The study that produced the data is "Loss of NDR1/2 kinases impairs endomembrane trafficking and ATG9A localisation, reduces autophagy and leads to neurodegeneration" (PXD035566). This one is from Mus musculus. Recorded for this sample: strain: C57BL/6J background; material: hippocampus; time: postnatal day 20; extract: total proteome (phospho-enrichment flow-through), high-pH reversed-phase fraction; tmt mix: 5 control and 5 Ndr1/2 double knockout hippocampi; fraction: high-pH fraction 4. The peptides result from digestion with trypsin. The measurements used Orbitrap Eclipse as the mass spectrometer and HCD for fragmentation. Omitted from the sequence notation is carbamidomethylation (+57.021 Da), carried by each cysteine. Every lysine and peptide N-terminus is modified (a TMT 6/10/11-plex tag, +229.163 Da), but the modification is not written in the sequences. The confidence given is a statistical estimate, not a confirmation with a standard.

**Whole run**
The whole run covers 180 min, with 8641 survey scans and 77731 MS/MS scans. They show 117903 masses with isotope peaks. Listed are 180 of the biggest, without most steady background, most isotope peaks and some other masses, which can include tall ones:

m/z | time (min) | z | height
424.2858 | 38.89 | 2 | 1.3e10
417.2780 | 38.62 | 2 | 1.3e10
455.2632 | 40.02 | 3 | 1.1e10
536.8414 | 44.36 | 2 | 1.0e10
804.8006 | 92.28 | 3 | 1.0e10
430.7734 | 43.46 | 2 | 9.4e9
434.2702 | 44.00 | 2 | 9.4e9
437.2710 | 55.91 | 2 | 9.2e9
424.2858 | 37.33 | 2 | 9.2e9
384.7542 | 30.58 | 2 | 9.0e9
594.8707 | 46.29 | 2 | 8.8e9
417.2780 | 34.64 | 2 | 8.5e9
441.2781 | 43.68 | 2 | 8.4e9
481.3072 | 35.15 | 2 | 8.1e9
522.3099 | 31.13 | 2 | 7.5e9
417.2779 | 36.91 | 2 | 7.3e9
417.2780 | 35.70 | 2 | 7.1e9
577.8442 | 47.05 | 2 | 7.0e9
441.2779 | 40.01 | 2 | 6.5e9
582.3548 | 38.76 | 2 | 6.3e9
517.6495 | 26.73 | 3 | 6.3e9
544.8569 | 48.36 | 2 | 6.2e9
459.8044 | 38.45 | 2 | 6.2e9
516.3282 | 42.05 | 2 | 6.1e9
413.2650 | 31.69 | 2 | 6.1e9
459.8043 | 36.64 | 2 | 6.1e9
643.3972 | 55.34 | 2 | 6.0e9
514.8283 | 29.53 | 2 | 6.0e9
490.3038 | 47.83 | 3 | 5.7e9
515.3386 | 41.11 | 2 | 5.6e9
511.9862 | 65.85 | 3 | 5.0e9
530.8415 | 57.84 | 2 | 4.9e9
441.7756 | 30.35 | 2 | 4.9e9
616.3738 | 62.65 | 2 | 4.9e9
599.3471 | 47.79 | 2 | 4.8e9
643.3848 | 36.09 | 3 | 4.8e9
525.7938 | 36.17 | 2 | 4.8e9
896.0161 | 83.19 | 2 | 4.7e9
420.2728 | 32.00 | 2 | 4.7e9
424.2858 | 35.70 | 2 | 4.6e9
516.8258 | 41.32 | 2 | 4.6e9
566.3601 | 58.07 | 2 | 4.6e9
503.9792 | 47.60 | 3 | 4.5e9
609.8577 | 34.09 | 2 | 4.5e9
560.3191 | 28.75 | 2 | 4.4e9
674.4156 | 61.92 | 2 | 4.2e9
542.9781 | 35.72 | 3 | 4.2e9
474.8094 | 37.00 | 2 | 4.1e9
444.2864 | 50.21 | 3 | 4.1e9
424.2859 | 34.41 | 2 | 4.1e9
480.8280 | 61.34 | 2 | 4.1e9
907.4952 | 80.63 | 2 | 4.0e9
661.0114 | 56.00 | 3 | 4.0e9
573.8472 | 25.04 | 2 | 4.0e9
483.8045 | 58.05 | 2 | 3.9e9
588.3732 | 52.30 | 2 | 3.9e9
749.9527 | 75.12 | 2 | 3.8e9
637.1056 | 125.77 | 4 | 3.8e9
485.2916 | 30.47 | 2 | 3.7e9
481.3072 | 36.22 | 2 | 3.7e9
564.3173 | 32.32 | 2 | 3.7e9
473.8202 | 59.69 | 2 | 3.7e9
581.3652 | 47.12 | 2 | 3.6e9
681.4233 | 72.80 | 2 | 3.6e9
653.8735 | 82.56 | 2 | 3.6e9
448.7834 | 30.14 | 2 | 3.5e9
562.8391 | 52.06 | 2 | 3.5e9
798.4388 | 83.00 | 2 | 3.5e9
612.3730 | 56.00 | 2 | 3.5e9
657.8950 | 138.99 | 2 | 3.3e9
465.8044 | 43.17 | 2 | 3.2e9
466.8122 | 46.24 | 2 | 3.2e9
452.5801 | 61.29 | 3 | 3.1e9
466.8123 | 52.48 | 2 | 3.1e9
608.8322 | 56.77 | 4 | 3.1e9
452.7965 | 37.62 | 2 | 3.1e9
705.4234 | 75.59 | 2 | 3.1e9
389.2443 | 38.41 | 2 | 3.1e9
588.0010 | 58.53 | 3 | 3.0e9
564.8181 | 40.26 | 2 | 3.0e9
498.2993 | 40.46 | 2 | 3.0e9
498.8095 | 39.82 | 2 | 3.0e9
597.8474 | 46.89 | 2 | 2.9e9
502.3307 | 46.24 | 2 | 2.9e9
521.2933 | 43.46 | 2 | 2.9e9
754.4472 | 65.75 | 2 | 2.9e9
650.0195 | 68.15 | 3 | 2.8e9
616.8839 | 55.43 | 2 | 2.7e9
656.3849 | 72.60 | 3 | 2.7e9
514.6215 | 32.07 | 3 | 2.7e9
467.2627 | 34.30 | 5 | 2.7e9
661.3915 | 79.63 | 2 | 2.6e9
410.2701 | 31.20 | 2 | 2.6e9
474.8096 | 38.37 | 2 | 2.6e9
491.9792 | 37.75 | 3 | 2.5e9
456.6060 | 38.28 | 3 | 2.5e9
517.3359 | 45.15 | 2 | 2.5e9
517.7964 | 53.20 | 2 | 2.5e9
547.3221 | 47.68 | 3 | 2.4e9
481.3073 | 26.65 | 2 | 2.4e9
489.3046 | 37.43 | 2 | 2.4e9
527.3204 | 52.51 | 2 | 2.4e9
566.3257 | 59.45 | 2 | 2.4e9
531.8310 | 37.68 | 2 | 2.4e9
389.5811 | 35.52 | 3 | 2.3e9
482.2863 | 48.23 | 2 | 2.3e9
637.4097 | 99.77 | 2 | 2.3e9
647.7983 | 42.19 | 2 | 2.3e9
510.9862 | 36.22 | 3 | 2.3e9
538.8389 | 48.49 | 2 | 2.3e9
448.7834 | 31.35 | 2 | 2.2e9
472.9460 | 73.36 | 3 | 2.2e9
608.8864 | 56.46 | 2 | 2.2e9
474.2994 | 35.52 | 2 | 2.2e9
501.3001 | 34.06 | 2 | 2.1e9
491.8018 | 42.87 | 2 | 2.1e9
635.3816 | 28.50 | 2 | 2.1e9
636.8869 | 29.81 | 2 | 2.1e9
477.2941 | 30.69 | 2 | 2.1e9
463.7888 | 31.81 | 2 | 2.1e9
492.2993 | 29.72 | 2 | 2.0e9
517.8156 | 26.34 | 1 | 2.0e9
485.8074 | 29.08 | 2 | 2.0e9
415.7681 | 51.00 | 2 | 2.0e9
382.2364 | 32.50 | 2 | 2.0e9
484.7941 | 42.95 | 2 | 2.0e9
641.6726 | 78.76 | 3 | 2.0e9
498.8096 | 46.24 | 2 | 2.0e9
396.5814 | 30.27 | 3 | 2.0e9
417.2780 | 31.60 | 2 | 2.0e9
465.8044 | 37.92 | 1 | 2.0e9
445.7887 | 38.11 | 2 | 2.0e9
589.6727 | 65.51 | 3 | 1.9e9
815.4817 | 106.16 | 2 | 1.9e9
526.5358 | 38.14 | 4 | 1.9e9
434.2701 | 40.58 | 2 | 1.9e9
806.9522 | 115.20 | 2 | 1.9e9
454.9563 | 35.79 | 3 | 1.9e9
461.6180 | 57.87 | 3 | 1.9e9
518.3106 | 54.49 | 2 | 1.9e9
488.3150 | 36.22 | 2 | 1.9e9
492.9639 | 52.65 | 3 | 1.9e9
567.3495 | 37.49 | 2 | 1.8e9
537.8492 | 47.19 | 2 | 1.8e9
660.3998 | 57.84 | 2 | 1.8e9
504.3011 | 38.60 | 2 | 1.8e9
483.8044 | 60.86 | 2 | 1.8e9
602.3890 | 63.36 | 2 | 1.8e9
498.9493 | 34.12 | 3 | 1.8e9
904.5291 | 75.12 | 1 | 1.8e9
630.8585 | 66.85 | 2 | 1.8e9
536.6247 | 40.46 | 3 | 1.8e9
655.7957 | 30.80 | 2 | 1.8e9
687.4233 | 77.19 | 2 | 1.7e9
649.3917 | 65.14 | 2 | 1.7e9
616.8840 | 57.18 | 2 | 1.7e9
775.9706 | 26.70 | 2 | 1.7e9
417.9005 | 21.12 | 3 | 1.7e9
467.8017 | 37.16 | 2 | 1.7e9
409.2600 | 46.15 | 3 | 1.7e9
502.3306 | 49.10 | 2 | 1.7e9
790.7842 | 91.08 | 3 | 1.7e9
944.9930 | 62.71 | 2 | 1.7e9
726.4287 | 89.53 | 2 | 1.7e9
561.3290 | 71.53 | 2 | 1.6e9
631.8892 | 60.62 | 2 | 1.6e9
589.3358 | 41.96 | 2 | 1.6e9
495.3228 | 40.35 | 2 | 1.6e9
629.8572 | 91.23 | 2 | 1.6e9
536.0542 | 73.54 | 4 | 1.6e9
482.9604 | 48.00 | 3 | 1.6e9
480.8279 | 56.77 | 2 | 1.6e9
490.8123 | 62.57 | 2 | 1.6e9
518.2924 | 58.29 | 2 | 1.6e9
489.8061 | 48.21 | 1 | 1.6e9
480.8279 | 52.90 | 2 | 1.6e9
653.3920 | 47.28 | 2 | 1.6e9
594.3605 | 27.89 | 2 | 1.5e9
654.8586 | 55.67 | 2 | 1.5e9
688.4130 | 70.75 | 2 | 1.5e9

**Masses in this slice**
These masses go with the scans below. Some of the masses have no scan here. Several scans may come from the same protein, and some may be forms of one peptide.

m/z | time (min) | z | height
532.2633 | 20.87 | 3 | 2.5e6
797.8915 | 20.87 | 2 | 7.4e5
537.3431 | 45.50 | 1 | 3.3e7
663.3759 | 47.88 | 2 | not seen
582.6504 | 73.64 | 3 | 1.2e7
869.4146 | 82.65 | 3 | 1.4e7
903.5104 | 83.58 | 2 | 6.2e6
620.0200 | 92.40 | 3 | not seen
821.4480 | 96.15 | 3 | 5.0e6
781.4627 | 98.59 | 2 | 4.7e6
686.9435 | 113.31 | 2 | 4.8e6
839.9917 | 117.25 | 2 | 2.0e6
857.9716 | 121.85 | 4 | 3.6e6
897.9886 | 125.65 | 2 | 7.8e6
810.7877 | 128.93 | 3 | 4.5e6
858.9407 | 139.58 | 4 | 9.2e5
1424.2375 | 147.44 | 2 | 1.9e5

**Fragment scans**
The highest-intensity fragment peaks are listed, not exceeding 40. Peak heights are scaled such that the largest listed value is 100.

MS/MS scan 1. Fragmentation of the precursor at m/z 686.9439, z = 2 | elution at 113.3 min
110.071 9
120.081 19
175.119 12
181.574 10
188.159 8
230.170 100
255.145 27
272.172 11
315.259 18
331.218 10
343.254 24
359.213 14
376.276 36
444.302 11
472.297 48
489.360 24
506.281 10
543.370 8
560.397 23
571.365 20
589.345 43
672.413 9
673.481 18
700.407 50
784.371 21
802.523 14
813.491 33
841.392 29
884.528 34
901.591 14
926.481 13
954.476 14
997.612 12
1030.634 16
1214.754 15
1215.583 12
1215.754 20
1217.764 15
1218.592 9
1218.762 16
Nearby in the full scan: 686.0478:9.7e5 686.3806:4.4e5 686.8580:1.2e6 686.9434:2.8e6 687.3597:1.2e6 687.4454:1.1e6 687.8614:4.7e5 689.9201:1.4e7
Possible sequences:
* LEVELALK | near certain
Protein: RB1-inducible coiled-coil protein 1 (Rb1cc1, Q9ESK9)
Assignments:
* 230.17 = cleaved tag
* 700.41 = b4
* 472.30 = b2
* 376.28 = y1
* 884.53 = b6
* 813.49 = b5
* 489.36 = y2
* 343.25 = b1
* 560.40 = y3
* 571.37 = b3
* 673.48 = y4
* 315.26 = a1
* 1030.63 = y7
* 802.52 = y5
* 901.59 = y6
* 997.61 = b7
* 444.30 = a2
* 672.41 = a4
* 543.37 = a3
Probable co-eluting peptide: EFYDGLFPR/2 at m/z 686.86, with y1 175.12, y2 272.17, b2 506.28, y5 589.35, b4 784.37, b5 841.39, b6 954.48

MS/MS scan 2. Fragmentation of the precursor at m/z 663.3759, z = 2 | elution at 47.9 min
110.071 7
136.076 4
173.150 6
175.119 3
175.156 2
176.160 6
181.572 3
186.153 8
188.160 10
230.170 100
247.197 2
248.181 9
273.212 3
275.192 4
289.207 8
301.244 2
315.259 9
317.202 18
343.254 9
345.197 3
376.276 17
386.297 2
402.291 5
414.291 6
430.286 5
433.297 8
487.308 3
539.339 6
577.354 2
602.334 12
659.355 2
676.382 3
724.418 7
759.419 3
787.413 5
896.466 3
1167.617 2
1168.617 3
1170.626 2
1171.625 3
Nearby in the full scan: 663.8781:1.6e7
Possible sequences:
* SIGDGQYK | near certain
Protein: Integrin-linked kinase-associated serine/threonine phosphatase 2C (Ilkap, Q8R0F6)
Assignments:
* 230.17 = cleaved tag
* 317.20 = b1
* 376.28 = y1
* 602.33 = b4
* 289.21 = a1
* 724.42 = y4
* 539.34 = y2
* 402.29 = a2
* 787.41 = b6
* 430.29 = b2
* 136.08 = immonium Y
* 759.42 = a6
* 896.47 = y6
* 487.31 = b3
* 659.36 = b5

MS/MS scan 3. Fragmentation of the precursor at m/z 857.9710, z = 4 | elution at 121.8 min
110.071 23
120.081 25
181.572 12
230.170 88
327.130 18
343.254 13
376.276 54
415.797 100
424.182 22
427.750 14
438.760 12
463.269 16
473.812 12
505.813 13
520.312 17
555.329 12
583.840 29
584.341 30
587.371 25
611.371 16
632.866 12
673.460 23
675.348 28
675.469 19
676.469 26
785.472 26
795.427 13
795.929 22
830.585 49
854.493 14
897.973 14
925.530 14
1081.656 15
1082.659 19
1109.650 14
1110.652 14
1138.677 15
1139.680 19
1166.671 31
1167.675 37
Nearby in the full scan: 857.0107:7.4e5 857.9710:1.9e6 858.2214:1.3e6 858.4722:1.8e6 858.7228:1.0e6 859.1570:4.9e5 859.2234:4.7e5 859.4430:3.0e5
Possible sequences:
* ERIPEALAGPPNDFGLFLSDDDPKK | very likely
Protein: Talin-1 (Tln1, P26039)
Assignments:
* 415.80 = y3++
* 230.17 = cleaved tag
* 376.28 = y1
* 830.59 = y3
* 1167.68 = b9 iso1
* 1166.67 = b9
* 584.34 = b9++ iso1
* 583.84 = b9++
* 120.08 = immonium F
* 424.18 = PPND internal
* 795.93 = b13++ iso1
* 1139.68 = a9 iso1
* 1082.66 = a8 iso1
* 327.13 = PND internal
* 611.37 = b3-NH3
* 463.27 = b6++
* 1138.68 = a9
* 1081.66 = a8
* 1110.65 = b8 iso1
* 427.75 = b5++
* 854.49 = b5
* 1109.65 = b8
* 925.53 = b6
* 795.43 = b13++
* 555.33 = b8++

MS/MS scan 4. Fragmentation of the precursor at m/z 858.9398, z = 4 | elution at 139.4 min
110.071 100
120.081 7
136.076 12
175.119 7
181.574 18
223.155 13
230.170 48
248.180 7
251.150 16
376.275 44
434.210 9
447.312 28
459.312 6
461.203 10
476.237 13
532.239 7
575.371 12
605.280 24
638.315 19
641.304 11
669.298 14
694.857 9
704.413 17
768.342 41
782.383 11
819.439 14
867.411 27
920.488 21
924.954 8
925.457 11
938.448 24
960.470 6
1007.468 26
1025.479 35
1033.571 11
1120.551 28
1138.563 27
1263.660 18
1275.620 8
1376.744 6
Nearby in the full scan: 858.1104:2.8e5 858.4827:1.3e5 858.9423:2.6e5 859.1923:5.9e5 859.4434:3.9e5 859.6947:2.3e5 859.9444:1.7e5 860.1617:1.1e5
Possible sequences:
* MDEYVASLHLPTFDAHLTELTDEQAK | near certain
Protein: Putative adenosylhomocysteinase 3 (Ahcyl2, Q68FL4)
Assignments:
* 110.07 = immonium H
* 230.17 = cleaved tag
* 376.28 = y1
* 768.34 = b4
* 1025.48 = b7
* 447.31 = y2
* 1120.55 = b8-H2O
* 867.41 = b5
* 1138.56 = b8
* 1007.47 = b7-H2O
* 938.45 = b6
* 605.28 = b3
* 920.49 = y6
* 638.32 = b9++
* 1263.66 = y9
* 704.41 = y4
* 251.15 = LH internal
* 669.30 = PTFDAH internal
* 819.44 = y5
* 223.16 = LH-CO internal
* 476.24 = b2
* 575.37 = y3
* 136.08 = immonium Y
* 925.46 = b14++ iso1
* 1033.57 = y7
* 461.20 = PTFD internal
* 694.86 = b10++
* 924.95 = b14++
* 1275.62 = b9
* 120.08 = immonium F
* 532.24 = PTFDA internal
* 960.47 = b15++
* 1376.74 = y10

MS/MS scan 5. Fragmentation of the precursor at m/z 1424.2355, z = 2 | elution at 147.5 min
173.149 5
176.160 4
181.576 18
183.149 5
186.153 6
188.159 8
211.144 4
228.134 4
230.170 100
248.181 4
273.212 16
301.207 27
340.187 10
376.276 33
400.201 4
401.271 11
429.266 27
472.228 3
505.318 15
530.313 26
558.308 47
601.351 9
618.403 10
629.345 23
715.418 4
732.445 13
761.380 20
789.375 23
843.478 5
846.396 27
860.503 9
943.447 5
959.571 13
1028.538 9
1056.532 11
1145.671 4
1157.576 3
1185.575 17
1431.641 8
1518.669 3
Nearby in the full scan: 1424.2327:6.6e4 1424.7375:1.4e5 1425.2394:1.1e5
Possible sequences:
* AQEACGPLEMDSALSVVQNLEK | near certain
Protein: Talin-1 (Tln1, P26039)
Assignments:
* 230.17 = cleaved tag
* 558.31 = b3
* 376.28 = y1
* 846.40 = b6
* 429.27 = b2
* 301.21 = b1
* 530.31 = a3
* 629.35 = b4
* 789.38 = b5
* 761.38 = a5
* 1185.58 = b9
* 273.21 = a1
* 505.32 = y2
* 732.45 = y4
* 959.57 = y6
* 1056.53 = b8
* 401.27 = a2
* 618.40 = y3
* 340.19 = PLE internal
* 860.50 = y5
* 601.35 = a4
* 1028.54 = a8
* 1431.64 = b11
* 183.15 = PL-CO internal
* 843.48 = y5-NH3
* 943.45 = b7
* 211.14 = PL internal
* 1145.67 = y8
* 228.13 = VQ internal
* 715.42 = y4-NH3
* 1157.58 = a9
* 1518.67 = b12

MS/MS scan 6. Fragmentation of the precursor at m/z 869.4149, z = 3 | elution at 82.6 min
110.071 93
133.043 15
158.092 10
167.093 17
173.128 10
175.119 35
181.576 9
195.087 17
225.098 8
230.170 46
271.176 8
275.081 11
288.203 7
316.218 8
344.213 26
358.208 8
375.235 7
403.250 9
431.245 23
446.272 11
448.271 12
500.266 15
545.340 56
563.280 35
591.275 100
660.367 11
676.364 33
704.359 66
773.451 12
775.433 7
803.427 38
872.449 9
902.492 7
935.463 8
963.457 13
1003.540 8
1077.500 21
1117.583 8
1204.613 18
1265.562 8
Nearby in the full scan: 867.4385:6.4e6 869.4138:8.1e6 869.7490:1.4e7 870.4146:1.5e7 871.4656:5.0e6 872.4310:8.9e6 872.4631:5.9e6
Possible sequences:
* NSCIVCNMGHSNTEIDVASLR | near certain
Protein: Putative adenosylhomocysteinase 3 (Ahcyl2, Q68FL4)
Assignments:
* 591.28 = b3
* 110.07 = immonium H
* 704.36 = b4
* 545.34 = y5
* 230.17 = cleaved tag
* 803.43 = b5
* 175.12 = y1
* 563.28 = a3
* 676.36 = a4
* 344.21 = b1
* 431.25 = b2
* 1077.50 = b7
* 1204.61 = y11
* 167.09 = GH-CO internal
* 195.09 = GH internal
* 133.04 = immonium C(cam)
* 963.46 = b6
* 773.45 = y7
* 446.27 = y4
* 660.37 = y6
* 275.08 = CN internal
* 158.09 = y1-NH3
* 403.25 = a2
* 225.10 = HS internal
* 1265.56 = b9
* 1117.58 = y10
* 316.22 = a1
* 358.21 = y3-NH3
* 935.46 = a6
* 271.18 = y2-NH3
* 1003.54 = y9
* 288.20 = y2
* 375.24 = y3
* 775.43 = a5
* 902.49 = y8

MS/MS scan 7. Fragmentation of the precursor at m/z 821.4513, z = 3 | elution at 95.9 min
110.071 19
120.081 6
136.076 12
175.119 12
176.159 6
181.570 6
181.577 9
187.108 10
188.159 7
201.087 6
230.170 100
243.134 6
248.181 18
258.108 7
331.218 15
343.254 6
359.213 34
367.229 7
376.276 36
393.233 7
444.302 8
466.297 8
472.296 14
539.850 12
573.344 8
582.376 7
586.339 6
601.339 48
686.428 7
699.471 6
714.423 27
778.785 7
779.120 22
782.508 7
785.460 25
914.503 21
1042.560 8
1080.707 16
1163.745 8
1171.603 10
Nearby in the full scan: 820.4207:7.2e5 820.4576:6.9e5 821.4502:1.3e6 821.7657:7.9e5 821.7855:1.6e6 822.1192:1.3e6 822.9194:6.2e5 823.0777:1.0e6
Possible sequences:
* EIEIAEQEM[Oxidation]PALM[Oxidation]ALRK | near certain
Protein: Putative adenosylhomocysteinase 3 (Ahcyl2, Q68FL4)
Assignments:
* 230.17 = cleaved tag
* 601.34 = b3
* 376.28 = y1
* 359.21 = b1
* 714.42 = b4
* 785.46 = b5
* 914.50 = b6
* 1080.71 = y8-CH4SO
* 331.22 = a1
* 472.30 = b2
* 1171.60 = b8
* 444.30 = a2
* 1042.56 = b7
* 573.34 = a3
* 258.11 = EQ internal
* 686.43 = a4
* 699.47 = y4-NH3
* 201.09 = AE internal
* 243.13 = IE internal

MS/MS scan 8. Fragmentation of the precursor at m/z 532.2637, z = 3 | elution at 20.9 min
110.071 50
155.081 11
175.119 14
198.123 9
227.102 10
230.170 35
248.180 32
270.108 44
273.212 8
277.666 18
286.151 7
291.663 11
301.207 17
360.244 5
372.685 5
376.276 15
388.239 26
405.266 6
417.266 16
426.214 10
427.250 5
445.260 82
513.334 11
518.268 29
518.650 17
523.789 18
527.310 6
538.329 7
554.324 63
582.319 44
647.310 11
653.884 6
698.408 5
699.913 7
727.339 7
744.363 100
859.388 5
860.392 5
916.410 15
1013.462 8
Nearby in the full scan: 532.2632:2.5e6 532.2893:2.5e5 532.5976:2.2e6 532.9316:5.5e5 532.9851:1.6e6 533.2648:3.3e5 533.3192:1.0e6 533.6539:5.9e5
Possible sequences:
* ASGHPGDPESQQR | near certain
Protein: Talin-1 (Tln1, P26039)
Assignments:
* 744.36 = y6
* 445.26 = b3
* 554.32 = a4
* 110.07 = immonium H
* 582.32 = b4
* 270.11 = PGD internal
* 230.17 = cleaved tag
* 518.27 = y4
* 388.24 = b2
* 301.21 = b1
* 417.27 = a3
* 916.41 = y8
* 175.12 = y1
* 291.66 = b4++
* 647.31 = y5
* 155.08 = PG internal
* 227.10 = PE internal
* 426.21 = b7++
* 273.21 = a1
* 1013.46 = y9
* 727.34 = y6-NH3
* 286.15 = y2-NH3
* 360.24 = a2
* 427.25 = b3-H2O
* 372.69 = y6++
* 860.39 = y7 iso1
* 859.39 = y7

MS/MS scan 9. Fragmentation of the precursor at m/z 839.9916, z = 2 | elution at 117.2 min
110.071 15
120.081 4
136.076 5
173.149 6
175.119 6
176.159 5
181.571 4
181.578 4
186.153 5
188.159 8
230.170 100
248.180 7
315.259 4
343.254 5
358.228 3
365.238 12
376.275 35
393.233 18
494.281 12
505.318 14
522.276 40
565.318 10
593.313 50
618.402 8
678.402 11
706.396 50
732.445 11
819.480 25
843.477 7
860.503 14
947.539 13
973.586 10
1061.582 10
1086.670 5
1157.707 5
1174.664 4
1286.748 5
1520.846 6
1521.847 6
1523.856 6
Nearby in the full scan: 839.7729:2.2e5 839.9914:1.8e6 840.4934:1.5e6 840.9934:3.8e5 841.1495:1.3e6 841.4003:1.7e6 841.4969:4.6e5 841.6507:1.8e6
Possible sequences:
* YEALIQNLEK | near certain
Protein: RB1-inducible coiled-coil protein 1 (Rb1cc1, Q9ESK9)
Assignments:
* 230.17 = cleaved tag
* 706.40 = b4
* 593.31 = b3
* 522.28 = b2
* 376.28 = y1
* 819.48 = b5
* 393.23 = b1
* 860.50 = y5
* 505.32 = y2
* 947.54 = b6
* 494.28 = a2
* 365.24 = a1
* 732.45 = y4
* 678.40 = a4
* 1061.58 = b7
* 565.32 = a3
* 973.59 = y6
* 618.40 = y3
* 843.48 = y5-NH3
* 136.08 = immonium Y
* 1157.71 = y8
* 1086.67 = y7
* 1286.75 = y9
* 1174.66 = b8

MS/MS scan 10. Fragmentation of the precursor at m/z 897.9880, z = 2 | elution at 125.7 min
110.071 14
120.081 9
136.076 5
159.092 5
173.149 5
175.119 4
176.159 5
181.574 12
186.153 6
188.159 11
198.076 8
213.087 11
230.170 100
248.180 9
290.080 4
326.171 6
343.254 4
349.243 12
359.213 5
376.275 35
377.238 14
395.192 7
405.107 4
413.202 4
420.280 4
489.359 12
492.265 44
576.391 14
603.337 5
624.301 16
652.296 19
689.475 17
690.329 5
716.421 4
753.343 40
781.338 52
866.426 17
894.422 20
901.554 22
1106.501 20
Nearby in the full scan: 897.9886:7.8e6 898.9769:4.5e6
Possible sequences:
* FDCELPDISLK | near certain
Protein: RB1-inducible coiled-coil protein 1 (Rb1cc1, Q9ESK9)
Assignments:
* 230.17 = cleaved tag
* 781.34 = b4
* 492.27 = b2
* 753.34 = a4
* 376.28 = y1
* 901.55 = y6
* 1106.50 = b7
* 894.42 = b5
* 652.30 = b3
* 866.43 = a5
* 689.48 = y4
* 624.30 = a3
* 377.24 = b1
* 576.39 = y3
* 489.36 = y2
* 349.24 = a1
* 213.09 = PD internal
* 120.08 = immonium F
* 326.17 = LPD internal
* 405.11 = DCE internal
* 413.20 = PDIS internal
* 290.08 = CE internal

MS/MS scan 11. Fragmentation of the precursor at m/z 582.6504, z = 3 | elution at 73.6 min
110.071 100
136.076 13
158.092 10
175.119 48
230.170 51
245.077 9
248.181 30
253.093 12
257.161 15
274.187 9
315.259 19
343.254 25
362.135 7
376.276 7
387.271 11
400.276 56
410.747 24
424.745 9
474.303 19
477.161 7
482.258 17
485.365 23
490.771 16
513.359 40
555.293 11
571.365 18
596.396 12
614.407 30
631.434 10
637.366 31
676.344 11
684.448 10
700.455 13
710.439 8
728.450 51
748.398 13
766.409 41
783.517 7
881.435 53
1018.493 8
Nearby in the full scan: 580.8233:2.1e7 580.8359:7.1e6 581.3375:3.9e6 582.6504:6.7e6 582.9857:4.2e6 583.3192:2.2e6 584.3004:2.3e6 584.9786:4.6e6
Possible sequences:
* IGITNHDEYSLVR | near certain
Protein: Talin-1 (Tln1, P26039)
Assignments:
* 110.07 = immonium H
* 400.28 = b2
* 881.44 = y7
* 728.45 = b5
* 230.17 = cleaved tag
* 175.12 = y1
* 766.41 = y6
* 513.36 = b3
* 637.37 = y5
* 614.41 = b4
* 343.25 = b1
* 485.37 = a3
* 315.26 = a1
* 474.30 = y4
* 482.26 = b7-NH3++
* 490.77 = b7++
* 257.16 = y2-NH3
* 700.46 = a5
* 748.40 = y6-H2O
* 136.08 = immonium Y
* 596.40 = b4-H2O
* 253.09 = HD internal
* 555.29 = b8++
* 387.27 = y3
* 158.09 = y1-NH3
* 245.08 = DE internal
* 424.75 = b6-NH3++
* 274.19 = y2
* 1018.49 = y8
* 710.44 = b5-H2O

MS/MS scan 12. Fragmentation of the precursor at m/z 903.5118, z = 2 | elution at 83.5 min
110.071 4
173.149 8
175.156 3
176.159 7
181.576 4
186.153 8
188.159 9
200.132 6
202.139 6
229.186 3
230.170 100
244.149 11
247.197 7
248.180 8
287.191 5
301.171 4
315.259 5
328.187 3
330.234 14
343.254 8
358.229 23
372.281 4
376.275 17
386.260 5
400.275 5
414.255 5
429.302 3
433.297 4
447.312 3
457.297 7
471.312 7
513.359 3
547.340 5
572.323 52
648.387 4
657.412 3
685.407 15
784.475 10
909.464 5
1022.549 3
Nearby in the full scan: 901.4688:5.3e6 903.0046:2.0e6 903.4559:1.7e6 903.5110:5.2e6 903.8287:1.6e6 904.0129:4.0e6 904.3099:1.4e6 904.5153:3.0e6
Possible sequences:
* QVDIVITCTGNK | near certain
Protein: Putative adenosylhomocysteinase 3 (Ahcyl2, Q68FL4)
Assignments:
* 230.17 = cleaved tag
* 572.32 = b3
* 358.23 = b1
* 376.28 = y1
* 685.41 = b4
* 330.23 = a1
* 784.48 = b5
* 457.30 = b2
* 547.34 = y3
* 909.46 = y6
* 648.39 = y4
* 657.41 = a4
* 1022.55 = y7
* 328.19 = VDI internal
* 429.30 = a2

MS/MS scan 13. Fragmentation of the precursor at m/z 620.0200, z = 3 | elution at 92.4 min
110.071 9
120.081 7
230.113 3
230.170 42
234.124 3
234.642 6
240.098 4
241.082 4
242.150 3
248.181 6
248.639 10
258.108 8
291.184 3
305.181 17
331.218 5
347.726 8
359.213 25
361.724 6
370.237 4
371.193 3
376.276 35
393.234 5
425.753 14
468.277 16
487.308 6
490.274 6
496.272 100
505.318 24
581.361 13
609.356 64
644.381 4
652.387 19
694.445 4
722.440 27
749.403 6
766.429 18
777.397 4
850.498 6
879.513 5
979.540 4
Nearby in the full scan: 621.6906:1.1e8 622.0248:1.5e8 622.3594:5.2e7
Possible sequences:
* EHLIQELNFEK | near certain
Protein: RB1-inducible coiled-coil protein 1 (Rb1cc1, Q9ESK9)
Assignments:
* 496.27 = b2
* 609.36 = b3
* 230.17 = cleaved tag
* 376.28 = y1
* 722.44 = b4
* 359.21 = b1
* 505.32 = y2
* 652.39 = y3
* 766.43 = y4
* 305.18 = b3++
* 468.28 = a2
* 425.75 = b5++
* 581.36 = a3
* 248.64 = b2++
* 110.07 = immonium H
* 258.11 = QE internal
* 120.08 = immonium F
* 361.72 = b4++
* 490.27 = b6++
* 749.40 = y4-NH3
* 850.50 = b5
* 487.31 = y2-H2O
* 879.51 = y5
* 331.22 = a1
* 979.54 = b6
* 694.45 = a4
* 240.10 = QE-H2O internal
* 242.15 = IQ internal
* 371.19 = IQE internal
* 230.11 = QE-CO internal

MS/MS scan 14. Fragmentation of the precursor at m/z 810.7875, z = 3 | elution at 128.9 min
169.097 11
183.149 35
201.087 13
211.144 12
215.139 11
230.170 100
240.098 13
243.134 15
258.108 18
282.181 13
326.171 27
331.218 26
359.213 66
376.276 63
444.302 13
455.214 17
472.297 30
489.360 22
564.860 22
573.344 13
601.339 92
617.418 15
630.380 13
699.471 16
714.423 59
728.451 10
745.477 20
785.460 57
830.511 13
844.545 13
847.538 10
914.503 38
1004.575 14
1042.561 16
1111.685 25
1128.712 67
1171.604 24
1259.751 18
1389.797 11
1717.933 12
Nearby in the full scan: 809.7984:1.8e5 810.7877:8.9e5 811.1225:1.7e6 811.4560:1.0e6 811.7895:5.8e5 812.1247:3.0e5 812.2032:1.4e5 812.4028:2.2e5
Compared with scan 7, this peptide measures about 31.99 Da lighter. The peaks in common include scan 7's b2, b3, b4, b5, b6, b7, b8 and y1.
Possible sequences:
* EIEIAEQEMPALMALRK | near certain
Protein: Putative adenosylhomocysteinase 3 (Ahcyl2, Q68FL4)
Assignments:
* 230.17 = cleaved tag
* 601.34 = b3
* 1128.71 = y8
* 359.21 = b1
* 376.28 = y1
* 714.42 = b4
* 785.46 = b5
* 914.50 = b6
* 472.30 = b2
* 331.22 = a1
* 1111.69 = y8-NH3
* 1171.60 = b8
* 564.86 = y8++
* 258.11 = EQ internal
* 1259.75 = y9
* 699.47 = y4-NH3
* 1042.56 = b7
* 243.13 = IE internal
* 201.09 = AE internal
* 630.38 = y9++
* 830.51 = y5-NH3
* 282.18 = PAL internal
* 573.34 = a3
* 444.30 = a2
* 240.10 = EQ-H2O internal
* 169.10 = PA internal
* 215.14 = IE-CO internal
* 847.54 = y5

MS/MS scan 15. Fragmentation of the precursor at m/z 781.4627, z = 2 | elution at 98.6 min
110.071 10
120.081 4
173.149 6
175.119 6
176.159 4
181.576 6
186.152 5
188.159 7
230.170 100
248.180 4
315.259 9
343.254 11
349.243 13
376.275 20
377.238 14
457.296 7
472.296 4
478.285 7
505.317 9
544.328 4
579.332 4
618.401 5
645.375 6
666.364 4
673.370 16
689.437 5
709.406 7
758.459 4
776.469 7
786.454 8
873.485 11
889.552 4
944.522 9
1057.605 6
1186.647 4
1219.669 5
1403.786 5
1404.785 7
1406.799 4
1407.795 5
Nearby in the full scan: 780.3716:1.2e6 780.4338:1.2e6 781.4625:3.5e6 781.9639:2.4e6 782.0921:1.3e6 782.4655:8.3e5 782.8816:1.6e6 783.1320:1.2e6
Possible sequences:
* LNSELSALEK | near certain
Protein: RB1-inducible coiled-coil protein 1 (Rb1cc1, Q9ESK9)
Assignments:
* 230.17 = cleaved tag
* 376.28 = y1
* 673.37 = b4
* 873.49 = b6
* 343.25 = b1
* 315.26 = a1
* 944.52 = b7
* 505.32 = y2
* 786.45 = b5
* 776.47 = y5
* 457.30 = b2
* 645.38 = a4
* 1057.61 = b8
* 1219.67 = y9
* 618.40 = y3
* 689.44 = y4
* 889.55 = y6
* 1186.65 = b9
* 758.46 = y5-H2O
* 544.33 = b3

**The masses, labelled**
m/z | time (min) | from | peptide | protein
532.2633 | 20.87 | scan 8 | ASGHPGDPESQQR | Tln1
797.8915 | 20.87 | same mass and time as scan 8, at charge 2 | ASGHPGDPESQQR | Tln1
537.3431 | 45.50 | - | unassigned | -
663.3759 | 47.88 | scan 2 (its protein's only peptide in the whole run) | SIGDGQYK | Ilkap (rests on one peptide)
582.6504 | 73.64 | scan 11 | IGITNHDEYSLVR | Tln1
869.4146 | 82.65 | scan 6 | NSCIVCNMGHSNTEIDVASLR | Ahcyl2
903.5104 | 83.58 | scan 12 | QVDIVITCTGNK | Ahcyl2
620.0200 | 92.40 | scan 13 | EHLIQELNFEK | Rb1cc1
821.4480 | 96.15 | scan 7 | EIEIAEQEM[Oxidation]PALM[Oxidation]ALRK | Ahcyl2
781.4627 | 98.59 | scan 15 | LNSELSALEK | Rb1cc1
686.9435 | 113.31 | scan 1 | LEVELALK | Rb1cc1
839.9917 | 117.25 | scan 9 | YEALIQNLEK | Rb1cc1
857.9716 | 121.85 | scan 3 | ERIPEALAGPPNDFGLFLSDDDPKK | Tln1
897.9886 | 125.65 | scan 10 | FDCELPDISLK | Rb1cc1
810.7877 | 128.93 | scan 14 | EIEIAEQEMPALMALRK | Ahcyl2
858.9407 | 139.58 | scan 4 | MDEYVASLHLPTFDAHLTELTDEQAK | Ahcyl2
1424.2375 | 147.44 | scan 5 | AQEACGPLEMDSALSVVQNLEK | Tln1

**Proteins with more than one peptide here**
- Scans 1, 9, 10, 13 and 15: 5 peptides of RB1-inducible coiled-coil protein 1 (Rb1cc1, Q9ESK9). These scans cover residues 569-579, 1056-1063, 1179-1188, 1201-1210 and 1224-1234 of its 1588 residues.
- Scans 3, 5, 8 and 11: 4 peptides of Talin-1 (Tln1, P26039). These scans cover residues 34-58, 119-131, 1041-1062 and 1172-1184 of its 2541 residues.
- Scans 4, 6, 7, 12 and 14: 4 peptides of Putative adenosylhomocysteinase 3 (Ahcyl2, Q68FL4). These scans cover residues 202-218, 449-460, 473-493 and 571-596 of its 613 residues.